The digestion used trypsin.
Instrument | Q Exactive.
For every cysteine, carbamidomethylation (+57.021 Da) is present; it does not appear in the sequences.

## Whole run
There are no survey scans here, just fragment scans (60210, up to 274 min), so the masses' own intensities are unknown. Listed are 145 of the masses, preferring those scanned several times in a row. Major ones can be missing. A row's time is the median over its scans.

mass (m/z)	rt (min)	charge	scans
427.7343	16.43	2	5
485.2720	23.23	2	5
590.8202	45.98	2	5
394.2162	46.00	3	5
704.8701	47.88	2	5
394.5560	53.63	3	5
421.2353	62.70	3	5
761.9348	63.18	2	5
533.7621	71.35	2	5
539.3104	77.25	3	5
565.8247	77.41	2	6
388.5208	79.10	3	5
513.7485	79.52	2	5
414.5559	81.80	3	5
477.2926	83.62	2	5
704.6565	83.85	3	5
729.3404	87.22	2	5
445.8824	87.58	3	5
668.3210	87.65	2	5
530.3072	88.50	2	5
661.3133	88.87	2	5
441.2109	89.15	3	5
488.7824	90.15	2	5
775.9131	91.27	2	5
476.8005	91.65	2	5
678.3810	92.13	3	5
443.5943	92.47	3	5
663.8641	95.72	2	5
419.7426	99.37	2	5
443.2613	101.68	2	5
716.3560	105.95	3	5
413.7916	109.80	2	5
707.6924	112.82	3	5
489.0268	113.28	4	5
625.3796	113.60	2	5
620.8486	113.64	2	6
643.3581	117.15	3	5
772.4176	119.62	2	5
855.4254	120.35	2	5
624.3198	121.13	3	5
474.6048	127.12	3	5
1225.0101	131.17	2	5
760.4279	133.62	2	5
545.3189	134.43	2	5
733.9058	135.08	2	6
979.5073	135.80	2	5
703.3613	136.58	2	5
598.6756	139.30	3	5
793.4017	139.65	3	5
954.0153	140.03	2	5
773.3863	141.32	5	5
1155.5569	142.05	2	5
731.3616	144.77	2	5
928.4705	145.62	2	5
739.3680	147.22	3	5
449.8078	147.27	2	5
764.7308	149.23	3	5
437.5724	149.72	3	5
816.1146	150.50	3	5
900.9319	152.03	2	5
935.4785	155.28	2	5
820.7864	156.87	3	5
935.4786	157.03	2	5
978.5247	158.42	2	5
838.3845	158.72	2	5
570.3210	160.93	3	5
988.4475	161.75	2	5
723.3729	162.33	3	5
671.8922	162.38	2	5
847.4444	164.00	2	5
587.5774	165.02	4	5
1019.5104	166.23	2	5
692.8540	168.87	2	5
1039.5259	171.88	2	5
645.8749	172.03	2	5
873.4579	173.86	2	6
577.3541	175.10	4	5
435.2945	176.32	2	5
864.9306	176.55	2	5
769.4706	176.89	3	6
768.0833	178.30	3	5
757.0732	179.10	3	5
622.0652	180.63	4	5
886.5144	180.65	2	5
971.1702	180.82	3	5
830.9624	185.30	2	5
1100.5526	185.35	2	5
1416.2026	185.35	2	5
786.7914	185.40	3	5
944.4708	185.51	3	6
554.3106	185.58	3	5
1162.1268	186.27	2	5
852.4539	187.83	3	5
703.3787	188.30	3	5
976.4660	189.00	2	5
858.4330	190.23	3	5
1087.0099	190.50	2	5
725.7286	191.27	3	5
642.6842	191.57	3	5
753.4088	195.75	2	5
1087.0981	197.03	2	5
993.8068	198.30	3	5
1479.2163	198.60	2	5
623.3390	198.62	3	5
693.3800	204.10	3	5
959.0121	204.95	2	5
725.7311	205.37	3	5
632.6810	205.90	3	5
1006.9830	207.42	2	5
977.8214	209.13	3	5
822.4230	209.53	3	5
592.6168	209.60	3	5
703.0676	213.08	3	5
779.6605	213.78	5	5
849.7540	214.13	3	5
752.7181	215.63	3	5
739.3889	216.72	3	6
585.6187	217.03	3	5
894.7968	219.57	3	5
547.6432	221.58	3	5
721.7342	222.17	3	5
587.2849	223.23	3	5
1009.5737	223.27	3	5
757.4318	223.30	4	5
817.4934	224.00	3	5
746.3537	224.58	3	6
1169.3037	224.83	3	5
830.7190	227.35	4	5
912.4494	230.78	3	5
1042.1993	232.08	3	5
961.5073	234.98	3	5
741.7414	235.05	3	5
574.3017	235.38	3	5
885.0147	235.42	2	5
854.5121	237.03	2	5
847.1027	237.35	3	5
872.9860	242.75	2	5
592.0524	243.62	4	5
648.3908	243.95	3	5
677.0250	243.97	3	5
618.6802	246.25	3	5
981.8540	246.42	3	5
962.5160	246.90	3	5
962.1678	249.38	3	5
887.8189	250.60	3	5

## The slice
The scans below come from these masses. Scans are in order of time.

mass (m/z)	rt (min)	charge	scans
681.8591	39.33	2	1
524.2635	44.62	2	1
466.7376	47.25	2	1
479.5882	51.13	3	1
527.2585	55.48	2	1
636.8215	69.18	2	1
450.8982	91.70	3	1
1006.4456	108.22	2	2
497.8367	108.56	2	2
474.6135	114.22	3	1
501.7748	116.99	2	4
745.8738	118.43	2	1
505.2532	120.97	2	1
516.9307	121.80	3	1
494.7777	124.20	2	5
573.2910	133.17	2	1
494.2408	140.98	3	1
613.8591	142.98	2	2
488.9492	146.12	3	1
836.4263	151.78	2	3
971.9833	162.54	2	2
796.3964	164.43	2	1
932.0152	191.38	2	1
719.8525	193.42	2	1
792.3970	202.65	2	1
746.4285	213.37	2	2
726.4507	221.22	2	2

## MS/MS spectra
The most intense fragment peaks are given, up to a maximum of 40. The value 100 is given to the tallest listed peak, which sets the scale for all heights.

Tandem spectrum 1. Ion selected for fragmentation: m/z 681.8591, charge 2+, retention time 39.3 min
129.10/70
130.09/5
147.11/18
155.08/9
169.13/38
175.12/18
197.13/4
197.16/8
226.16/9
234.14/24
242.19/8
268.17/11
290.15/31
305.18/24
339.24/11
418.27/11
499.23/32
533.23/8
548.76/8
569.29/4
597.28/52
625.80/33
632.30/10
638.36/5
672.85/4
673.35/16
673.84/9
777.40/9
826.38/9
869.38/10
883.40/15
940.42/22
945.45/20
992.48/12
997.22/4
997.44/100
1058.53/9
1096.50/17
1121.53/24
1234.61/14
Best match: KLENTTEEIASK
Confidence in the match: firm, 99%
Assignments:
129.10/70 y1-18
130.09/5 y1-17
147.11/18 y1
155.08/9 none
169.13/38 none
175.12/18 none
197.13/4 none
197.16/8 none
226.16/9 none
234.14/24 y2
242.19/8 b2
268.17/11 none
290.15/31 none
305.18/24 y3
339.24/11 none
418.27/11 y4
499.23/32 none
533.23/8 none
548.76/8 none
569.29/4 b5-17
597.28/52 none
625.80/33 none
632.30/10 none
638.36/5 none
672.85/4 prec-18(2+)
673.35/16 prec-17(2+)
673.84/9 none
777.40/9 y7
826.38/9 none
869.38/10 none
883.40/15 none
940.42/22 none
945.45/20 b8
992.48/12 y9
997.22/4 none
997.44/100 none
1058.53/9 b9
1096.50/17 none
1121.53/24 y10
1234.61/14 y11

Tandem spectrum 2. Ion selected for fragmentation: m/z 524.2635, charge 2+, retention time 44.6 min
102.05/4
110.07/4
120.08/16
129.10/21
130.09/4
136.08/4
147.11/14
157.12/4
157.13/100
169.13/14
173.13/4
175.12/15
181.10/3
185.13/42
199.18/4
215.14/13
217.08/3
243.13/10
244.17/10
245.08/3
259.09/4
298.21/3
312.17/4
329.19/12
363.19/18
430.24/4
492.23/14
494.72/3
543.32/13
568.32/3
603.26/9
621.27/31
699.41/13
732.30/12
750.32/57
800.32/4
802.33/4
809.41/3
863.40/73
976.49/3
Best match: ALLEEESEK
Confidence in the match: firm, 99%
Assignments:
102.05/4 imm. E
110.07/4 none
120.08/16 none
129.10/21 y1-18
130.09/4 y1-17
136.08/4 none
147.11/14 y1
157.12/4 none
157.13/100 a2
169.13/14 none
173.13/4 none
175.12/15 none
181.10/3 none
185.13/42 b2
199.18/4 none
215.14/13 internal-LE-28
217.08/3 internal-ES
243.13/10 internal-LE
244.17/10 none
245.08/3 none
259.09/4 internal-EE
298.21/3 b3
312.17/4 none
329.19/12 none
363.19/18 y3
430.24/4 none
492.23/14 y4
494.72/3 none
543.32/13 none
568.32/3 none
603.26/9 y5-18
621.27/31 y5
699.41/13 none
732.30/12 y6-18
750.32/57 y6
800.32/4 none
802.33/4 none
809.41/3 none
863.40/73 y7
976.49/3 y8

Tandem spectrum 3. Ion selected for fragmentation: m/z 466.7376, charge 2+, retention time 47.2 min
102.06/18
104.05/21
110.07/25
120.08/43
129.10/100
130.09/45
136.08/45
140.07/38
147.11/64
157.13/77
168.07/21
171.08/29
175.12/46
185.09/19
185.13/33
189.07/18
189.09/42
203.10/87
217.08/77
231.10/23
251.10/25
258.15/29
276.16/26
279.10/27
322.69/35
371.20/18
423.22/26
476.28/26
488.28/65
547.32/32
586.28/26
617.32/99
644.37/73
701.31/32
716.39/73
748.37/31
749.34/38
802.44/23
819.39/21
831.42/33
Best match: not identified

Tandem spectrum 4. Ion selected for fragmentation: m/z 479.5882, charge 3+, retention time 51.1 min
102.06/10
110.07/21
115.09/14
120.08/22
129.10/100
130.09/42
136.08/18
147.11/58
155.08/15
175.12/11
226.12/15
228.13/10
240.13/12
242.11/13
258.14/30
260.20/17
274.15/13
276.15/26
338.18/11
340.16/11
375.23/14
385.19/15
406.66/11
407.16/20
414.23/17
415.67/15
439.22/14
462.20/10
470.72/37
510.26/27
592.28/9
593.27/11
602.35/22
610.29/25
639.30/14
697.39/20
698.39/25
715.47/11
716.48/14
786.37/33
Best match: SIHGTNPQNLVEK
Confidence in the match: firm, 99%
Assignments:
102.06/10 imm. E
110.07/21 imm. H
115.09/14 none
120.08/22 none
129.10/100 y1-18
130.09/42 y1-17
136.08/18 none
147.11/58 y1
155.08/15 none
175.12/11 none
226.12/15 none
228.13/10 none
240.13/12 none
242.11/13 none
258.14/30 y2-18
260.20/17 none
274.15/13 none
276.15/26 y2
338.18/11 b3
340.16/11 internal-NPQ
375.23/14 y3
385.19/15 none
406.66/11 none
407.16/20 none
414.23/17 y7(2+)
415.67/15 none
439.22/14 none
462.20/10 none
470.72/37 none
510.26/27 none
592.28/9 b6-18
593.27/11 b6-17
602.35/22 y5
610.29/25 b6
639.30/14 none
697.39/20 none
698.39/25 none
715.47/11 none
716.48/14 none
786.37/33 none

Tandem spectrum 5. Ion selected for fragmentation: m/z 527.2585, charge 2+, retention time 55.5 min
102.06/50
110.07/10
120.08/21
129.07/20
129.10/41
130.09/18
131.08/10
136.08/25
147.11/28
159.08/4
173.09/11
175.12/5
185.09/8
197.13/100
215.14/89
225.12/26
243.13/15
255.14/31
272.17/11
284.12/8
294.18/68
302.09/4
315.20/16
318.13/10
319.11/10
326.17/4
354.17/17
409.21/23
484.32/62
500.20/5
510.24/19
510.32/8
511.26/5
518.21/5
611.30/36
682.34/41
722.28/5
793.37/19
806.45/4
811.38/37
Best match: EIEATTDFK
Confidence in the match: firm, 99%
Assignments:
102.06/50 a1
110.07/10 none
120.08/21 imm. F
129.07/20 none
129.10/41 y1-18
130.09/18 y1-17
131.08/10 none
136.08/25 none
147.11/28 y1
159.08/4 none
173.09/11 internal-AT
175.12/5 none
185.09/8 none
197.13/100 none
215.14/89 a2
225.12/26 b2-18
243.13/15 b2
255.14/31 none
272.17/11 none
284.12/8 none
294.18/68 y2
302.09/4 none
315.20/16 none
318.13/10 internal-TTD
319.11/10 none
326.17/4 none
354.17/17 b3-18
409.21/23 y3
484.32/62 none
500.20/5 none
510.24/19 none
510.32/8 none
511.26/5 none
518.21/5 none
611.30/36 y5
682.34/41 y6
722.28/5 none
793.37/19 y7-18
806.45/4 none
811.38/37 y7

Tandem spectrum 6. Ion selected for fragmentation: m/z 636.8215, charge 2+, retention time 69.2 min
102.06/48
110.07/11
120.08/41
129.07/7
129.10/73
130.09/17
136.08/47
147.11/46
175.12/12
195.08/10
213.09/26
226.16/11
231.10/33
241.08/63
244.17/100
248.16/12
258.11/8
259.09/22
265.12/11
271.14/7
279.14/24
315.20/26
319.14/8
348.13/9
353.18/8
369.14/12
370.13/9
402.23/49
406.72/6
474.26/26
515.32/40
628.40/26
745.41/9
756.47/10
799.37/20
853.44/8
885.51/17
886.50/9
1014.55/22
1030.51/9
Best match: EEEEQLLSAPK
Confidence in the match: firm, 99%
Assignments:
102.06/48 a1
110.07/11 none
120.08/41 none
129.07/7 none
129.10/73 y1-18
130.09/17 y1-17
136.08/47 none
147.11/46 y1
175.12/12 none
195.08/10 none
213.09/26 none
226.16/11 y2-18
231.10/33 a2
241.08/63 b2-18
244.17/100 y2
248.16/12 none
258.11/8 internal-EQ
259.09/22 b2
265.12/11 none
271.14/7 none
279.14/24 none
315.20/26 y3
319.14/8 none
348.13/9 none
353.18/8 none
369.14/12 none
370.13/9 b3-18
402.23/49 y4
406.72/6 none
474.26/26 none
515.32/40 y5
628.40/26 y6
745.41/9 none
756.47/10 y7
799.37/20 none
853.44/8 none
885.51/17 y8
886.50/9 none
1014.55/22 y9
1030.51/9 none

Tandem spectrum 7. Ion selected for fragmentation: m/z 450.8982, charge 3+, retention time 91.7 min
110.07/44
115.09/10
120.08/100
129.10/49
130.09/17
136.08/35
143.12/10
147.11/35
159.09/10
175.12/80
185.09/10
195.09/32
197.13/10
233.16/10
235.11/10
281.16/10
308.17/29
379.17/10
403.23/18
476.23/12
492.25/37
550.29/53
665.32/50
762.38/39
Best match: SPHGIPPDFLDR
Confidence in the match: firm, 99%
Assignments:
110.07/44 imm. H
115.09/10 none
120.08/100 imm. F
129.10/49 none
130.09/17 none
136.08/35 none
143.12/10 none
147.11/35 none
159.09/10 none
175.12/80 y1
185.09/10 b2
195.09/32 internal-HG
197.13/10 none
233.16/10 none
235.11/10 none
281.16/10 none
308.17/29 none
379.17/10 b4
403.23/18 y3
476.23/12 none
492.25/37 b5
550.29/53 y4
665.32/50 y5
762.38/39 y6

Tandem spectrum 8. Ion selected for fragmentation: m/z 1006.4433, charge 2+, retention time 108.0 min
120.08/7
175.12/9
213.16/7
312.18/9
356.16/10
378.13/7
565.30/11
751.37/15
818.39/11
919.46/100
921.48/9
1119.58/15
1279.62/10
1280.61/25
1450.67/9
Best match: FDDPSGNCLSPAGEYNLR
Confidence in the match: good, 90%
Assignments:
120.08/7 imm. F
175.12/9 y1
213.16/7 none
312.18/9 none
356.16/10 internal-PSGN
378.13/7 b3
565.30/11 y4
751.37/15 y6
818.39/11 none
919.46/100 y8
921.48/9 none
1119.58/15 y10
1279.62/10 y11
1280.61/25 none
1450.67/9 y13

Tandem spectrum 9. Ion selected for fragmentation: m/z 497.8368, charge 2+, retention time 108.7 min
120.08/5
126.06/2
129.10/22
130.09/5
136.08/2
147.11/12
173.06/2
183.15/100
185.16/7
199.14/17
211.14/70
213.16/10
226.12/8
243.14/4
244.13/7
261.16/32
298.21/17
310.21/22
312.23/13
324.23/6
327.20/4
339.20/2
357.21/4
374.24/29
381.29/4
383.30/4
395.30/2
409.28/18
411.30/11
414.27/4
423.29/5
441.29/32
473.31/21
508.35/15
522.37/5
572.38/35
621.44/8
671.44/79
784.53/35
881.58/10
Best match: LPIVVVINK
Confidence in the match: firm, 99%
Assignments:
120.08/5 none
126.06/2 none
129.10/22 y1-18
130.09/5 y1-17
136.08/2 none
147.11/12 y1
173.06/2 none
183.15/100 a2
185.16/7 internal-IV-28
199.14/17 internal-VV
211.14/70 b2
213.16/10 internal-IV
226.12/8 none
243.14/4 y2-18
244.13/7 y2-17
261.16/32 y2
298.21/17 internal-VVV
310.21/22 internal-PIV
312.23/13 internal-IVV
324.23/6 b3
327.20/4 internal-VIN
339.20/2 none
357.21/4 y3-17
374.24/29 y3
381.29/4 none
383.30/4 none
395.30/2 a4
409.28/18 internal-PIVV
411.30/11 internal-IVVV
414.27/4 none
423.29/5 b4
441.29/32 y8(2+)
473.31/21 y4
508.35/15 internal-PIVVV
522.37/5 b5
572.38/35 y5
621.44/8 b6
671.44/79 y6
784.53/35 y7
881.58/10 y8

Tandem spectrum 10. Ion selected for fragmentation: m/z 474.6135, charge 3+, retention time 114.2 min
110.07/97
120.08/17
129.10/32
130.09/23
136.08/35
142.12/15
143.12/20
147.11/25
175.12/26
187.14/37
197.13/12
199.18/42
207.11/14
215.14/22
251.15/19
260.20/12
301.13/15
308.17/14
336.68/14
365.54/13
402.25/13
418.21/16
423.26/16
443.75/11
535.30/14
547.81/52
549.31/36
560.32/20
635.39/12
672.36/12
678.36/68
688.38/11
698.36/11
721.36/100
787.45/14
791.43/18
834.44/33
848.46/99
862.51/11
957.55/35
Best match: LTLHGLVQHYIK
Confidence in the match: firm, 99%
Assignments:
110.07/97 imm. H
120.08/17 none
129.10/32 y1-18
130.09/23 y1-17
136.08/35 imm. Y
142.12/15 none
143.12/20 none
147.11/25 y1
175.12/26 none
187.14/37 a2
197.13/12 b2-18
199.18/42 none
207.11/14 none
215.14/22 b2
251.15/19 none
260.20/12 y2
301.13/15 none
308.17/14 internal-LHG
336.68/14 none
365.54/13 y9(3+)
402.25/13 none
418.21/16 none
423.26/16 y3
443.75/11 none
535.30/14 none
547.81/52 y9(2+)
549.31/36 none
560.32/20 y4
635.39/12 b6
672.36/12 none
678.36/68 none
688.38/11 y5
698.36/11 none
721.36/100 none
787.45/14 y6
791.43/18 none
834.44/33 none
848.46/99 none
862.51/11 b8
957.55/35 y8

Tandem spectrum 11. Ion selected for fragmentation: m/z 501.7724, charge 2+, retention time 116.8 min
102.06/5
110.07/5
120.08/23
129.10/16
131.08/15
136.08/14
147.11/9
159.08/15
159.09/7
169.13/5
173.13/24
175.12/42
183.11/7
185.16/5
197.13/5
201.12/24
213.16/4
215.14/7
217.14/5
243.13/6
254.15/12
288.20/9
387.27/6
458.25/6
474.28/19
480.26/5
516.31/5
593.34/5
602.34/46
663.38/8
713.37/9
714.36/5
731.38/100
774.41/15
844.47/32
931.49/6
Best match: ASIEQWLR
Confidence in the match: firm, 99%
Assignments:
102.06/5 imm. E
110.07/5 none
120.08/23 none
129.10/16 none
131.08/15 a2
136.08/14 none
147.11/9 none
159.08/15 b2
159.09/7 imm. W
169.13/5 none
173.13/24 internal-SI-28
175.12/42 y1
183.11/7 internal-SI-18
185.16/5 none
197.13/5 none
201.12/24 internal-SI
213.16/4 none
215.14/7 internal-IE-28
217.14/5 none
243.13/6 internal-IE
254.15/12 b3-18
288.20/9 y2
387.27/6 none
458.25/6 none
474.28/19 y3
480.26/5 none
516.31/5 none
593.34/5 none
602.34/46 y4
663.38/8 none
713.37/9 y5-18
714.36/5 y5-17
731.38/100 y5
774.41/15 none
844.47/32 y6
931.49/6 y7

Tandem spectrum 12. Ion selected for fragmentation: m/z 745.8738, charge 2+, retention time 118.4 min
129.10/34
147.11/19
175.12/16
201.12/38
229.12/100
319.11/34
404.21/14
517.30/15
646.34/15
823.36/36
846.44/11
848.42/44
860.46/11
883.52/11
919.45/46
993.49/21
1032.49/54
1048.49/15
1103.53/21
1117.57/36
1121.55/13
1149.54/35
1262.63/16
Best match: VEITEAAME[Methyl]VGAEK
Confidence in the match: speculative, 35%
Next best: VEITEAAMEVGAE[Methyl]K, speculative, 30%
Assignments for the leading candidate:
129.10/34 y1-18
147.11/19 y1
175.12/16 none
201.12/38 a2
229.12/100 b2
319.11/34 none
404.21/14 y4
517.30/15 none
646.34/15 y6
823.36/36 none
846.44/11 none
848.42/44 y8
860.46/11 none
883.52/11 none
919.45/46 y9
993.49/21 none
1032.49/54 none
1048.49/15 y10
1103.53/21 none
1117.57/36 none
1121.55/13 none
1149.54/35 y11
1262.63/16 y12

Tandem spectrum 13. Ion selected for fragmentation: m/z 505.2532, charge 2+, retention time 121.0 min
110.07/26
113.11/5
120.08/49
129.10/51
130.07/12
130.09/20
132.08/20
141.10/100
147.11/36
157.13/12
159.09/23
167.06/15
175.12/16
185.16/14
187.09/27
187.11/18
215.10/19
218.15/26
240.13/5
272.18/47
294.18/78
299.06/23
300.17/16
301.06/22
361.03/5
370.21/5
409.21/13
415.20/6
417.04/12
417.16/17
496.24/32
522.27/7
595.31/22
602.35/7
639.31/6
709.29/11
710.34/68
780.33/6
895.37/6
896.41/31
Best match: LWDVSDFK
Confidence in the match: firm, 99%
Assignments:
110.07/26 none
113.11/5 none
120.08/49 imm. F
129.10/51 y1-18
130.07/12 none
130.09/20 y1-17
132.08/20 none
141.10/100 none
147.11/36 y1
157.13/12 none
159.09/23 imm. W
167.06/15 none
175.12/16 none
185.16/14 none
187.09/27 none
187.11/18 internal-VS
215.10/19 internal-DV
218.15/26 none
240.13/5 none
272.18/47 a2
294.18/78 y2
299.06/23 none
300.17/16 b2
301.06/22 none
361.03/5 none
370.21/5 none
409.21/13 y3
415.20/6 b3
417.04/12 none
417.16/17 internal-DVSD
496.24/32 y4
522.27/7 none
595.31/22 y5
602.35/7 none
639.31/6 none
709.29/11 none
710.34/68 y6
780.33/6 none
895.37/6 none
896.41/31 y7

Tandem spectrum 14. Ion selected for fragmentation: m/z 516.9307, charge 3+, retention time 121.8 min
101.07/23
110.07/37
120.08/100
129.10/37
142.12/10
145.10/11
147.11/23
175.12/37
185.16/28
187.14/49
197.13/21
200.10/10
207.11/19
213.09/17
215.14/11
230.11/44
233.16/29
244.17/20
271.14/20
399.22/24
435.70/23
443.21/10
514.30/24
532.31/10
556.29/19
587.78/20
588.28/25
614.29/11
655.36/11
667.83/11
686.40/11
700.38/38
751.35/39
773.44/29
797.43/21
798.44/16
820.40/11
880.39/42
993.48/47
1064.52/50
Best match: ITAAQALEHEYFR
Confidence in the match: firm, 99%
Assignments:
101.07/23 imm. Q
110.07/37 imm. H
120.08/100 imm. F
129.10/37 none
142.12/10 none
145.10/11 none
147.11/23 none
175.12/37 y1
185.16/28 none
187.14/49 a2
197.13/21 b2-18
200.10/10 internal-AQ
207.11/19 none
213.09/17 none
215.14/11 b2
230.11/44 none
233.16/29 none
244.17/20 none
271.14/20 internal-AAQ
399.22/24 none
435.70/23 none
443.21/10 none
514.30/24 none
532.31/10 none
556.29/19 none
587.78/20 y9-18(2+)
588.28/25 y9-17(2+)
614.29/11 y4
655.36/11 none
667.83/11 y11(2+)
686.40/11 none
700.38/38 none
751.35/39 y5
773.44/29 none
797.43/21 none
798.44/16 b8
820.40/11 none
880.39/42 y6
993.48/47 y7
1064.52/50 b10

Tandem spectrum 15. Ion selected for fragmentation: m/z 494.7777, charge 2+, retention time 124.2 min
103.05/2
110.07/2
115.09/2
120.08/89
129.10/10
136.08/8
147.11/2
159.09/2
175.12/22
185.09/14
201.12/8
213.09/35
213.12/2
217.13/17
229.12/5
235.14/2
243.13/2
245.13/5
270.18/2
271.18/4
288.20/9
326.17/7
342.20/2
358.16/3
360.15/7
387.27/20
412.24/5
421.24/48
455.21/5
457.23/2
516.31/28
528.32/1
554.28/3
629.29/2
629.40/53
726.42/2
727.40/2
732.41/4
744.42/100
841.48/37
Best match: unassigned

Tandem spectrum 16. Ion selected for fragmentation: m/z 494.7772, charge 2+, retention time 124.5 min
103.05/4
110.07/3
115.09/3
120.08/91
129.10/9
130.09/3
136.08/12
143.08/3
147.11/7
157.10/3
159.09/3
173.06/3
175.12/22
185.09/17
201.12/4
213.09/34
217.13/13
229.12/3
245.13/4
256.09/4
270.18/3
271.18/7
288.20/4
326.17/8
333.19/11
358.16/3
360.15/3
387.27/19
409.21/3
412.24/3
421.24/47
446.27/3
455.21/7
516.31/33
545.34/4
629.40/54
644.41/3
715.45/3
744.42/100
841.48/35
Best match: FPDIEVVR[Methyl]
Confidence in the match: speculative, 25%
Assignments:
103.05/4 none
110.07/3 none
115.09/3 none
120.08/91 imm. F
129.10/9 none
130.09/3 none
136.08/12 none
143.08/3 none
147.11/7 none
157.10/3 none
159.09/3 none
173.06/3 none
175.12/22 none
185.09/17 internal-PD-28
201.12/4 internal-DI-28
213.09/34 internal-PD
217.13/13 a2
229.12/3 internal-DI
245.13/4 b2
256.09/4 none
270.18/3 none
271.18/7 y2-17
288.20/4 y2
326.17/8 internal-PDI
333.19/11 none
358.16/3 internal-DIE
360.15/3 b3
387.27/19 y3
409.21/3 none
412.24/3 y7-18(2+)
421.24/47 y7(2+)
446.27/3 none
455.21/7 internal-PDIE
516.31/33 y4
545.34/4 none
629.40/54 y5
644.41/3 none
715.45/3 none
744.42/100 y6
841.48/35 y7

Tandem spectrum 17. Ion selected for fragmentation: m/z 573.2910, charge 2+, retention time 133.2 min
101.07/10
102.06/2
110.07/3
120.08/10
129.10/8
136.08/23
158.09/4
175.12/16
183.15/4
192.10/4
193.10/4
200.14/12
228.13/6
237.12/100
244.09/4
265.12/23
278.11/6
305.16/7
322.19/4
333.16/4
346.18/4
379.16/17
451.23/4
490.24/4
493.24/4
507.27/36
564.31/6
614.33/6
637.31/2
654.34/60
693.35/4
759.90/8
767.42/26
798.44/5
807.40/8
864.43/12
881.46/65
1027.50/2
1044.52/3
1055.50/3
Best match: TYNLFGQFR
Confidence in the match: firm, 99%
Assignments:
101.07/10 imm. Q
102.06/2 none
110.07/3 none
120.08/10 imm. F
129.10/8 none
136.08/23 imm. Y
158.09/4 y1-17
175.12/16 y1
183.15/4 none
192.10/4 none
193.10/4 none
200.14/12 internal-NL-28
228.13/6 internal-NL
237.12/100 a2
244.09/4 none
265.12/23 b2
278.11/6 internal-YN
305.16/7 y2-17
322.19/4 y2
333.16/4 internal-FGQ
346.18/4 none
379.16/17 b3
451.23/4 none
490.24/4 y4-17
493.24/4 none
507.27/36 y4
564.31/6 none
614.33/6 none
637.31/2 y5-17
654.34/60 y5
693.35/4 none
759.90/8 none
767.42/26 y6
798.44/5 none
807.40/8 none
864.43/12 y7-17
881.46/65 y7
1027.50/2 y8-17
1044.52/3 none
1055.50/3 none

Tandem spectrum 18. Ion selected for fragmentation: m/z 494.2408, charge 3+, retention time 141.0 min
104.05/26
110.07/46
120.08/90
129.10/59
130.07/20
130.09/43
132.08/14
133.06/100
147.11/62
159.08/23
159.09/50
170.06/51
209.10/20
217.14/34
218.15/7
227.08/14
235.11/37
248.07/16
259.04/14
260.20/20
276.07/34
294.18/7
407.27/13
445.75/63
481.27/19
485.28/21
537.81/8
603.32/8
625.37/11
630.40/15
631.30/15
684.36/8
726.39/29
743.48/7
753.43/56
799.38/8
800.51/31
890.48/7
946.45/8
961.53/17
Best match: DCMIAHGAAFFLK
Confidence in the match: firm, 99%
Assignments:
104.05/26 imm. M
110.07/46 imm. H
120.08/90 imm. F
129.10/59 y1-18
130.07/20 none
130.09/43 y1-17
132.08/14 none
133.06/100 none
147.11/62 y1
159.08/23 none
159.09/50 none
170.06/51 none
209.10/20 internal-AH
217.14/34 none
218.15/7 none
227.08/14 none
235.11/37 none
248.07/16 a2
259.04/14 none
260.20/20 y2
276.07/34 b2
294.18/7 none
407.27/13 y3
445.75/63 y8(2+)
481.27/19 y9(2+)
485.28/21 none
537.81/8 y10(2+)
603.32/8 y11(2+)
625.37/11 y5
630.40/15 none
631.30/15 none
684.36/8 none
726.39/29 none
743.48/7 none
753.43/56 y7
799.38/8 none
800.51/31 none
890.48/7 y8
946.45/8 none
961.53/17 y9

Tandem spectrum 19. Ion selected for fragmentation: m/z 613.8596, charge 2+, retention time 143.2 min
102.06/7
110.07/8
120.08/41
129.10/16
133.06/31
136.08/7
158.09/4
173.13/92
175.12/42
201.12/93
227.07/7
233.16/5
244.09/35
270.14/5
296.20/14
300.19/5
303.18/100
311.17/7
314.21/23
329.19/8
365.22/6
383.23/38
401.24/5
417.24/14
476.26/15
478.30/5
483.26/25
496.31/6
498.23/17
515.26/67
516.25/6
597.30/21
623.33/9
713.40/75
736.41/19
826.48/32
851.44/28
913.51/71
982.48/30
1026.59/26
Best match: SILSLVVPDQR
Confidence in the match: firm, 99%
Assignments:
102.06/7 none
110.07/8 none
120.08/41 none
129.10/16 none
133.06/31 none
136.08/7 none
158.09/4 y1-17
173.13/92 a2
175.12/42 y1
201.12/93 b2
227.07/7 none
233.16/5 none
244.09/35 internal-DQ
270.14/5 none
296.20/14 b3-18
300.19/5 none
303.18/100 y2
311.17/7 none
314.21/23 b3
329.19/8 none
365.22/6 none
383.23/38 b4-18
401.24/5 b4
417.24/14 none
476.26/15 none
478.30/5 none
483.26/25 none
496.31/6 b5-18
498.23/17 y4-17
515.26/67 y4
516.25/6 none
597.30/21 y5-17
623.33/9 none
713.40/75 y6
736.41/19 none
826.48/32 y7
851.44/28 none
913.51/71 y8
982.48/30 none
1026.59/26 y9

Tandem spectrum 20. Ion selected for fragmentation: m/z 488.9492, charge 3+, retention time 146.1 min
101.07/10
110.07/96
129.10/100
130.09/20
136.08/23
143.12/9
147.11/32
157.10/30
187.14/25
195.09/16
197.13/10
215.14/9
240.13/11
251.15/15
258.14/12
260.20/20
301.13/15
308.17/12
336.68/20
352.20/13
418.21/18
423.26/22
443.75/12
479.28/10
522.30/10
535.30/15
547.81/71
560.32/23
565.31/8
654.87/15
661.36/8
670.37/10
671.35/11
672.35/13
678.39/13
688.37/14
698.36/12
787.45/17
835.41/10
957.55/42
Relative to scan 10, this peptide measures about 43.01 Da heavier. Shared peaks include that scan's y1, y2, y3, y4, y5, y6, y8 and y9(2+). Shifted by that mass: scan 10's b2 to 258.14, b6 to 678.39.
Best match: [Carbamyl]-LTLHGLVQHYIK
Confidence in the match: good, 90%
Assignments:
101.07/10 imm. Q
110.07/96 imm. H
129.10/100 a1
130.09/20 y1-17
136.08/23 imm. Y
143.12/9 none
147.11/32 y1
157.10/30 b1
187.14/25 internal-TL-28
195.09/16 internal-HG
197.13/10 internal-TL-18
215.14/9 internal-TL
240.13/11 b2-18
251.15/15 internal-LH
258.14/12 b2
260.20/20 y2
301.13/15 internal-HY
308.17/12 internal-LHG
336.68/20 none
352.20/13 internal-TLH
418.21/18 none
423.26/22 y3
443.75/12 none
479.28/10 y8(2+)
522.30/10 none
535.30/15 none
547.81/71 y9(2+)
560.32/23 y4
565.31/8 b5
654.87/15 y11(2+)
661.36/8 none
670.37/10 none
671.35/11 y5-17
672.35/13 none
678.39/13 b6
688.37/14 y5
698.36/12 none
787.45/17 y6
835.41/10 none
957.55/42 y8

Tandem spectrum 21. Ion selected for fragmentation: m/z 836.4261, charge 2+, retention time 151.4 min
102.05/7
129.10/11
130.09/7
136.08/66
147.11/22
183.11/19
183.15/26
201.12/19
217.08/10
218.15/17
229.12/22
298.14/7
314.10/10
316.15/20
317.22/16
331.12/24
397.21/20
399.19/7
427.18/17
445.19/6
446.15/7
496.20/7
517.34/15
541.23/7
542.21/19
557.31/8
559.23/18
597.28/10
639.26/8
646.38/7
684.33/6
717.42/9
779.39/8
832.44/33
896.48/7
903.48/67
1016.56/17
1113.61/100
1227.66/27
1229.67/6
Best match: no reliable match

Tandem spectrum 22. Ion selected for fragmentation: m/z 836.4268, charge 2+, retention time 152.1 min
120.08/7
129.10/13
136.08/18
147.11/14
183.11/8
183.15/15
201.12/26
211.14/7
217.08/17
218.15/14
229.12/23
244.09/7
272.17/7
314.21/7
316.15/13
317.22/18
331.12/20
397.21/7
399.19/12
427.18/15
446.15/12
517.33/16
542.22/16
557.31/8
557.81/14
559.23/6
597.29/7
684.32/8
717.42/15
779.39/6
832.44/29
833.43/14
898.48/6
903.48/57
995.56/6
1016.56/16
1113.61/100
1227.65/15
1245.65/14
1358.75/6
Best match: unassigned

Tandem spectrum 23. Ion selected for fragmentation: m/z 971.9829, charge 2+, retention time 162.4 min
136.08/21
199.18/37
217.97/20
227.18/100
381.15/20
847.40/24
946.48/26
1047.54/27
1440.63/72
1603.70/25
Best match: LLLYDYDTVELANMNR
Confidence in the match: good, 90%
Assignments:
136.08/21 imm. Y
199.18/37 a2
217.97/20 none
227.18/100 b2
381.15/20 none
847.40/24 y7
946.48/26 y8
1047.54/27 y9
1440.63/72 y12
1603.70/25 y13

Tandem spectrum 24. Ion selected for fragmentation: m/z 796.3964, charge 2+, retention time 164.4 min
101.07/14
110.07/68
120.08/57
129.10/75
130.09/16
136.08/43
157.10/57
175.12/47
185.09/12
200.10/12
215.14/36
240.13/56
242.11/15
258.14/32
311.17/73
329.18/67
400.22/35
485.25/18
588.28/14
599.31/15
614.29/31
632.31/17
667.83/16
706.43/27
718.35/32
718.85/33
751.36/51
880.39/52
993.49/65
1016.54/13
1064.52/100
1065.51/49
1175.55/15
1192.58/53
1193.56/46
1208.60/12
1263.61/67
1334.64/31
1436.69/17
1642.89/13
Compared with scan 14, this peptide measures about 43.01 Da heavier. Shared peaks include scan 14's y1, y4, y5, y6, y7 and y11(2+). Shifted by that mass: that scan's b2 to 258.14.
Best match: [Carbamyl]-ITAAQALEHEYFR
Confidence in the match: good, 90%
Assignments:
101.07/14 imm. Q
110.07/68 imm. H
120.08/57 imm. F
129.10/75 a1
130.09/16 none
136.08/43 imm. Y
157.10/57 b1
175.12/47 y1
185.09/12 none
200.10/12 internal-AQ
215.14/36 none
240.13/56 b2-18
242.11/15 none
258.14/32 b2
311.17/73 b3-18
329.18/67 b3
400.22/35 b4
485.25/18 y3
588.28/14 y9-17(2+)
599.31/15 b6
614.29/31 y4
632.31/17 y10(2+)
667.83/16 y11(2+)
706.43/27 none
718.35/32 y12(2+)
718.85/33 none
751.36/51 y5
880.39/52 y6
993.49/65 y7
1016.54/13 none
1064.52/100 y8
1065.51/49 none
1175.55/15 y9-17
1192.58/53 y9
1193.56/46 none
1208.60/12 none
1263.61/67 y10
1334.64/31 y11
1436.69/17 none
1642.89/13 none

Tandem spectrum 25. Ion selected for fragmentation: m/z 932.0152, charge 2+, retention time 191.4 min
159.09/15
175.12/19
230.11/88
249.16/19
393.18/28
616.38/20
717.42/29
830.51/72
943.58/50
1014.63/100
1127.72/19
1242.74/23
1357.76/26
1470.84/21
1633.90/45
Best match: TQYLDDIAILTGATVIR
Confidence in the match: firm, 99%
Assignments:
159.09/15 none
175.12/19 y1
230.11/88 b2
249.16/19 none
393.18/28 b3
616.38/20 y6
717.42/29 y7
830.51/72 y8
943.58/50 y9
1014.63/100 y10
1127.72/19 y11
1242.74/23 y12
1357.76/26 y13
1470.84/21 y14
1633.90/45 y15

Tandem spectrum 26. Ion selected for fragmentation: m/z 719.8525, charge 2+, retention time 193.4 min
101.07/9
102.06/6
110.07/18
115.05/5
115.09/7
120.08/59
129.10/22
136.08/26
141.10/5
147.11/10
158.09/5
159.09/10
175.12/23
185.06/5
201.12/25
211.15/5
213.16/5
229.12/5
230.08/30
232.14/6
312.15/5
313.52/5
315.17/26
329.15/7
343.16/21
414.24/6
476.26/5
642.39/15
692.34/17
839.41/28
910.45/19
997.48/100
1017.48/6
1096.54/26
Best match: GGDLVSAFAELM[Oxidation]GR
Confidence in the match: firm, 99%
Assignments:
101.07/9 none
102.06/6 imm. E
110.07/18 none
115.05/5 b2
115.09/7 none
120.08/59 imm. F
129.10/22 none
136.08/26 none
141.10/5 none
147.11/10 none
158.09/5 y1-17
159.09/10 none
175.12/23 y1
185.06/5 none
201.12/25 internal-DL-28
211.15/5 none
213.16/5 internal-LV
229.12/5 internal-DL
230.08/30 b3
232.14/6 y2
312.15/5 none
313.52/5 none
315.17/26 a4
329.15/7 none
343.16/21 b4
414.24/6 none
476.26/5 none
642.39/15 none
692.34/17 y6
839.41/28 y7
910.45/19 y8
997.48/100 y9
1017.48/6 none
1096.54/26 y10

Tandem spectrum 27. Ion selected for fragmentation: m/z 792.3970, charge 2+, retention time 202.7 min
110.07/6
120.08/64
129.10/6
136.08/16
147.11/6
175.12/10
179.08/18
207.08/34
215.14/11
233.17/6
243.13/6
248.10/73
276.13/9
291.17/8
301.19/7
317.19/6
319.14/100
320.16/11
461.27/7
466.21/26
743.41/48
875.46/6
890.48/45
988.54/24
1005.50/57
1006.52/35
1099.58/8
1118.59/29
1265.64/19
Best match: [Carbamyl]-GFAFIDFPTVEAAR
Confidence in the match: good, 85%
Assignments:
110.07/6 none
120.08/64 imm. F
129.10/6 none
136.08/16 none
147.11/6 none
175.12/10 y1
179.08/18 none
207.08/34 none
215.14/11 none
233.17/6 none
243.13/6 none
248.10/73 b2
276.13/9 none
291.17/8 none
301.19/7 none
317.19/6 y3
319.14/100 b3
320.16/11 none
461.27/7 none
466.21/26 b4
743.41/48 y7
875.46/6 none
890.48/45 y8
988.54/24 none
1005.50/57 y9
1006.52/35 none
1099.58/8 none
1118.59/29 y10
1265.64/19 none

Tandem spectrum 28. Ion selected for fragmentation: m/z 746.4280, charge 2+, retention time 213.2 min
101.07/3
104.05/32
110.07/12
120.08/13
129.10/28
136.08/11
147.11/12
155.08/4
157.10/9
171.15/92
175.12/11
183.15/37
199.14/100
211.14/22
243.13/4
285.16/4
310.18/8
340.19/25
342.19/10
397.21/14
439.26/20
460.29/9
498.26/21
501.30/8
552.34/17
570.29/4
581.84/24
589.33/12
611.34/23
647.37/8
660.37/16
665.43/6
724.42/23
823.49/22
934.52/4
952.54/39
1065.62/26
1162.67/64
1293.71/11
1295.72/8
Best match: VVMPLEVLLTSYK
Confidence in the match: firm, 99%
Assignments:
101.07/3 none
104.05/32 imm. M
110.07/12 none
120.08/13 none
129.10/28 y1-18
136.08/11 imm. Y
147.11/12 y1
155.08/4 none
157.10/9 none
171.15/92 a2
175.12/11 none
183.15/37 internal-PL-28
199.14/100 b2
211.14/22 internal-PL
243.13/4 internal-LE
285.16/4 none
310.18/8 y2
340.19/25 internal-PLE
342.19/10 none
397.21/14 y3
439.26/20 internal-PLEV
460.29/9 none
498.26/21 y4
501.30/8 none
552.34/17 internal-PLEVL
570.29/4 none
581.84/24 y10(2+)
589.33/12 none
611.34/23 y5
647.37/8 y11(2+)
660.37/16 none
665.43/6 internal-PLEVLL
724.42/23 y6
823.49/22 y7
934.52/4 y8-18
952.54/39 y8
1065.62/26 y9
1162.67/64 y10
1293.71/11 y11
1295.72/8 none

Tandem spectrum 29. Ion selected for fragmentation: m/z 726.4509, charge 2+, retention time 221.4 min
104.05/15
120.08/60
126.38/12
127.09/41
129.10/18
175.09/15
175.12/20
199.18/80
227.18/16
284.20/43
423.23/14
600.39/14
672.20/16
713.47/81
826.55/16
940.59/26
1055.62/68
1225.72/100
Best match: ILGLDNILNIVVR
Confidence in the match: firm, 99%
Assignments:
104.05/15 none
120.08/60 none
126.38/12 none
127.09/41 none
129.10/18 none
175.09/15 none
175.12/20 y1
199.18/80 a2
227.18/16 b2
284.20/43 b3
423.23/14 none
600.39/14 none
672.20/16 none
713.47/81 y6
826.55/16 y7
940.59/26 y8
1055.62/68 y9
1225.72/100 y11

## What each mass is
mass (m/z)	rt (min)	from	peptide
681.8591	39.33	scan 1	KLENTTEEIASK
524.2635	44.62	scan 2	ALLEEESEK
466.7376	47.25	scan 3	unassigned
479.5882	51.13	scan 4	SIHGTNPQNLVEK
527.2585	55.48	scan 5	EIEATTDFK
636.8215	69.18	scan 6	EEEEQLLSAPK
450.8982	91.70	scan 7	SPHGIPPDFLDR
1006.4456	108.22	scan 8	FDDPSGNCLSPAGEYNLR
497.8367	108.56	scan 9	LPIVVVINK
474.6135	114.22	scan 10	LTLHGLVQHYIK
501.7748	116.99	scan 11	ASIEQWLR
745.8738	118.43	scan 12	VEITEAAME[Methyl]VGAEK (only a guess)
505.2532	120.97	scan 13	LWDVSDFK
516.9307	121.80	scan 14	ITAAQALEHEYFR
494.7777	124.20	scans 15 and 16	FPDIEVVR[Methyl] (only a guess)
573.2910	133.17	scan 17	TYNLFGQFR
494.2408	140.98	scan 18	DCMIAHGAAFFLK
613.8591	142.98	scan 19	SILSLVVPDQR
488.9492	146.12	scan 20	[Carbamyl]-LTLHGLVQHYIK
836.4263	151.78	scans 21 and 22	unassigned
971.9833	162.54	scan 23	LLLYDYDTVELANMNR
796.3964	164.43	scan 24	[Carbamyl]-ITAAQALEHEYFR
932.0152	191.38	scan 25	TQYLDDIAILTGATVIR
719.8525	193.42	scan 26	GGDLVSAFAELM[Oxidation]GR
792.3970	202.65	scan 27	[Carbamyl]-GFAFIDFPTVEAAR
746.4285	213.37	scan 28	VVMPLEVLLTSYK
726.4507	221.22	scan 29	ILGLDNILNIVVR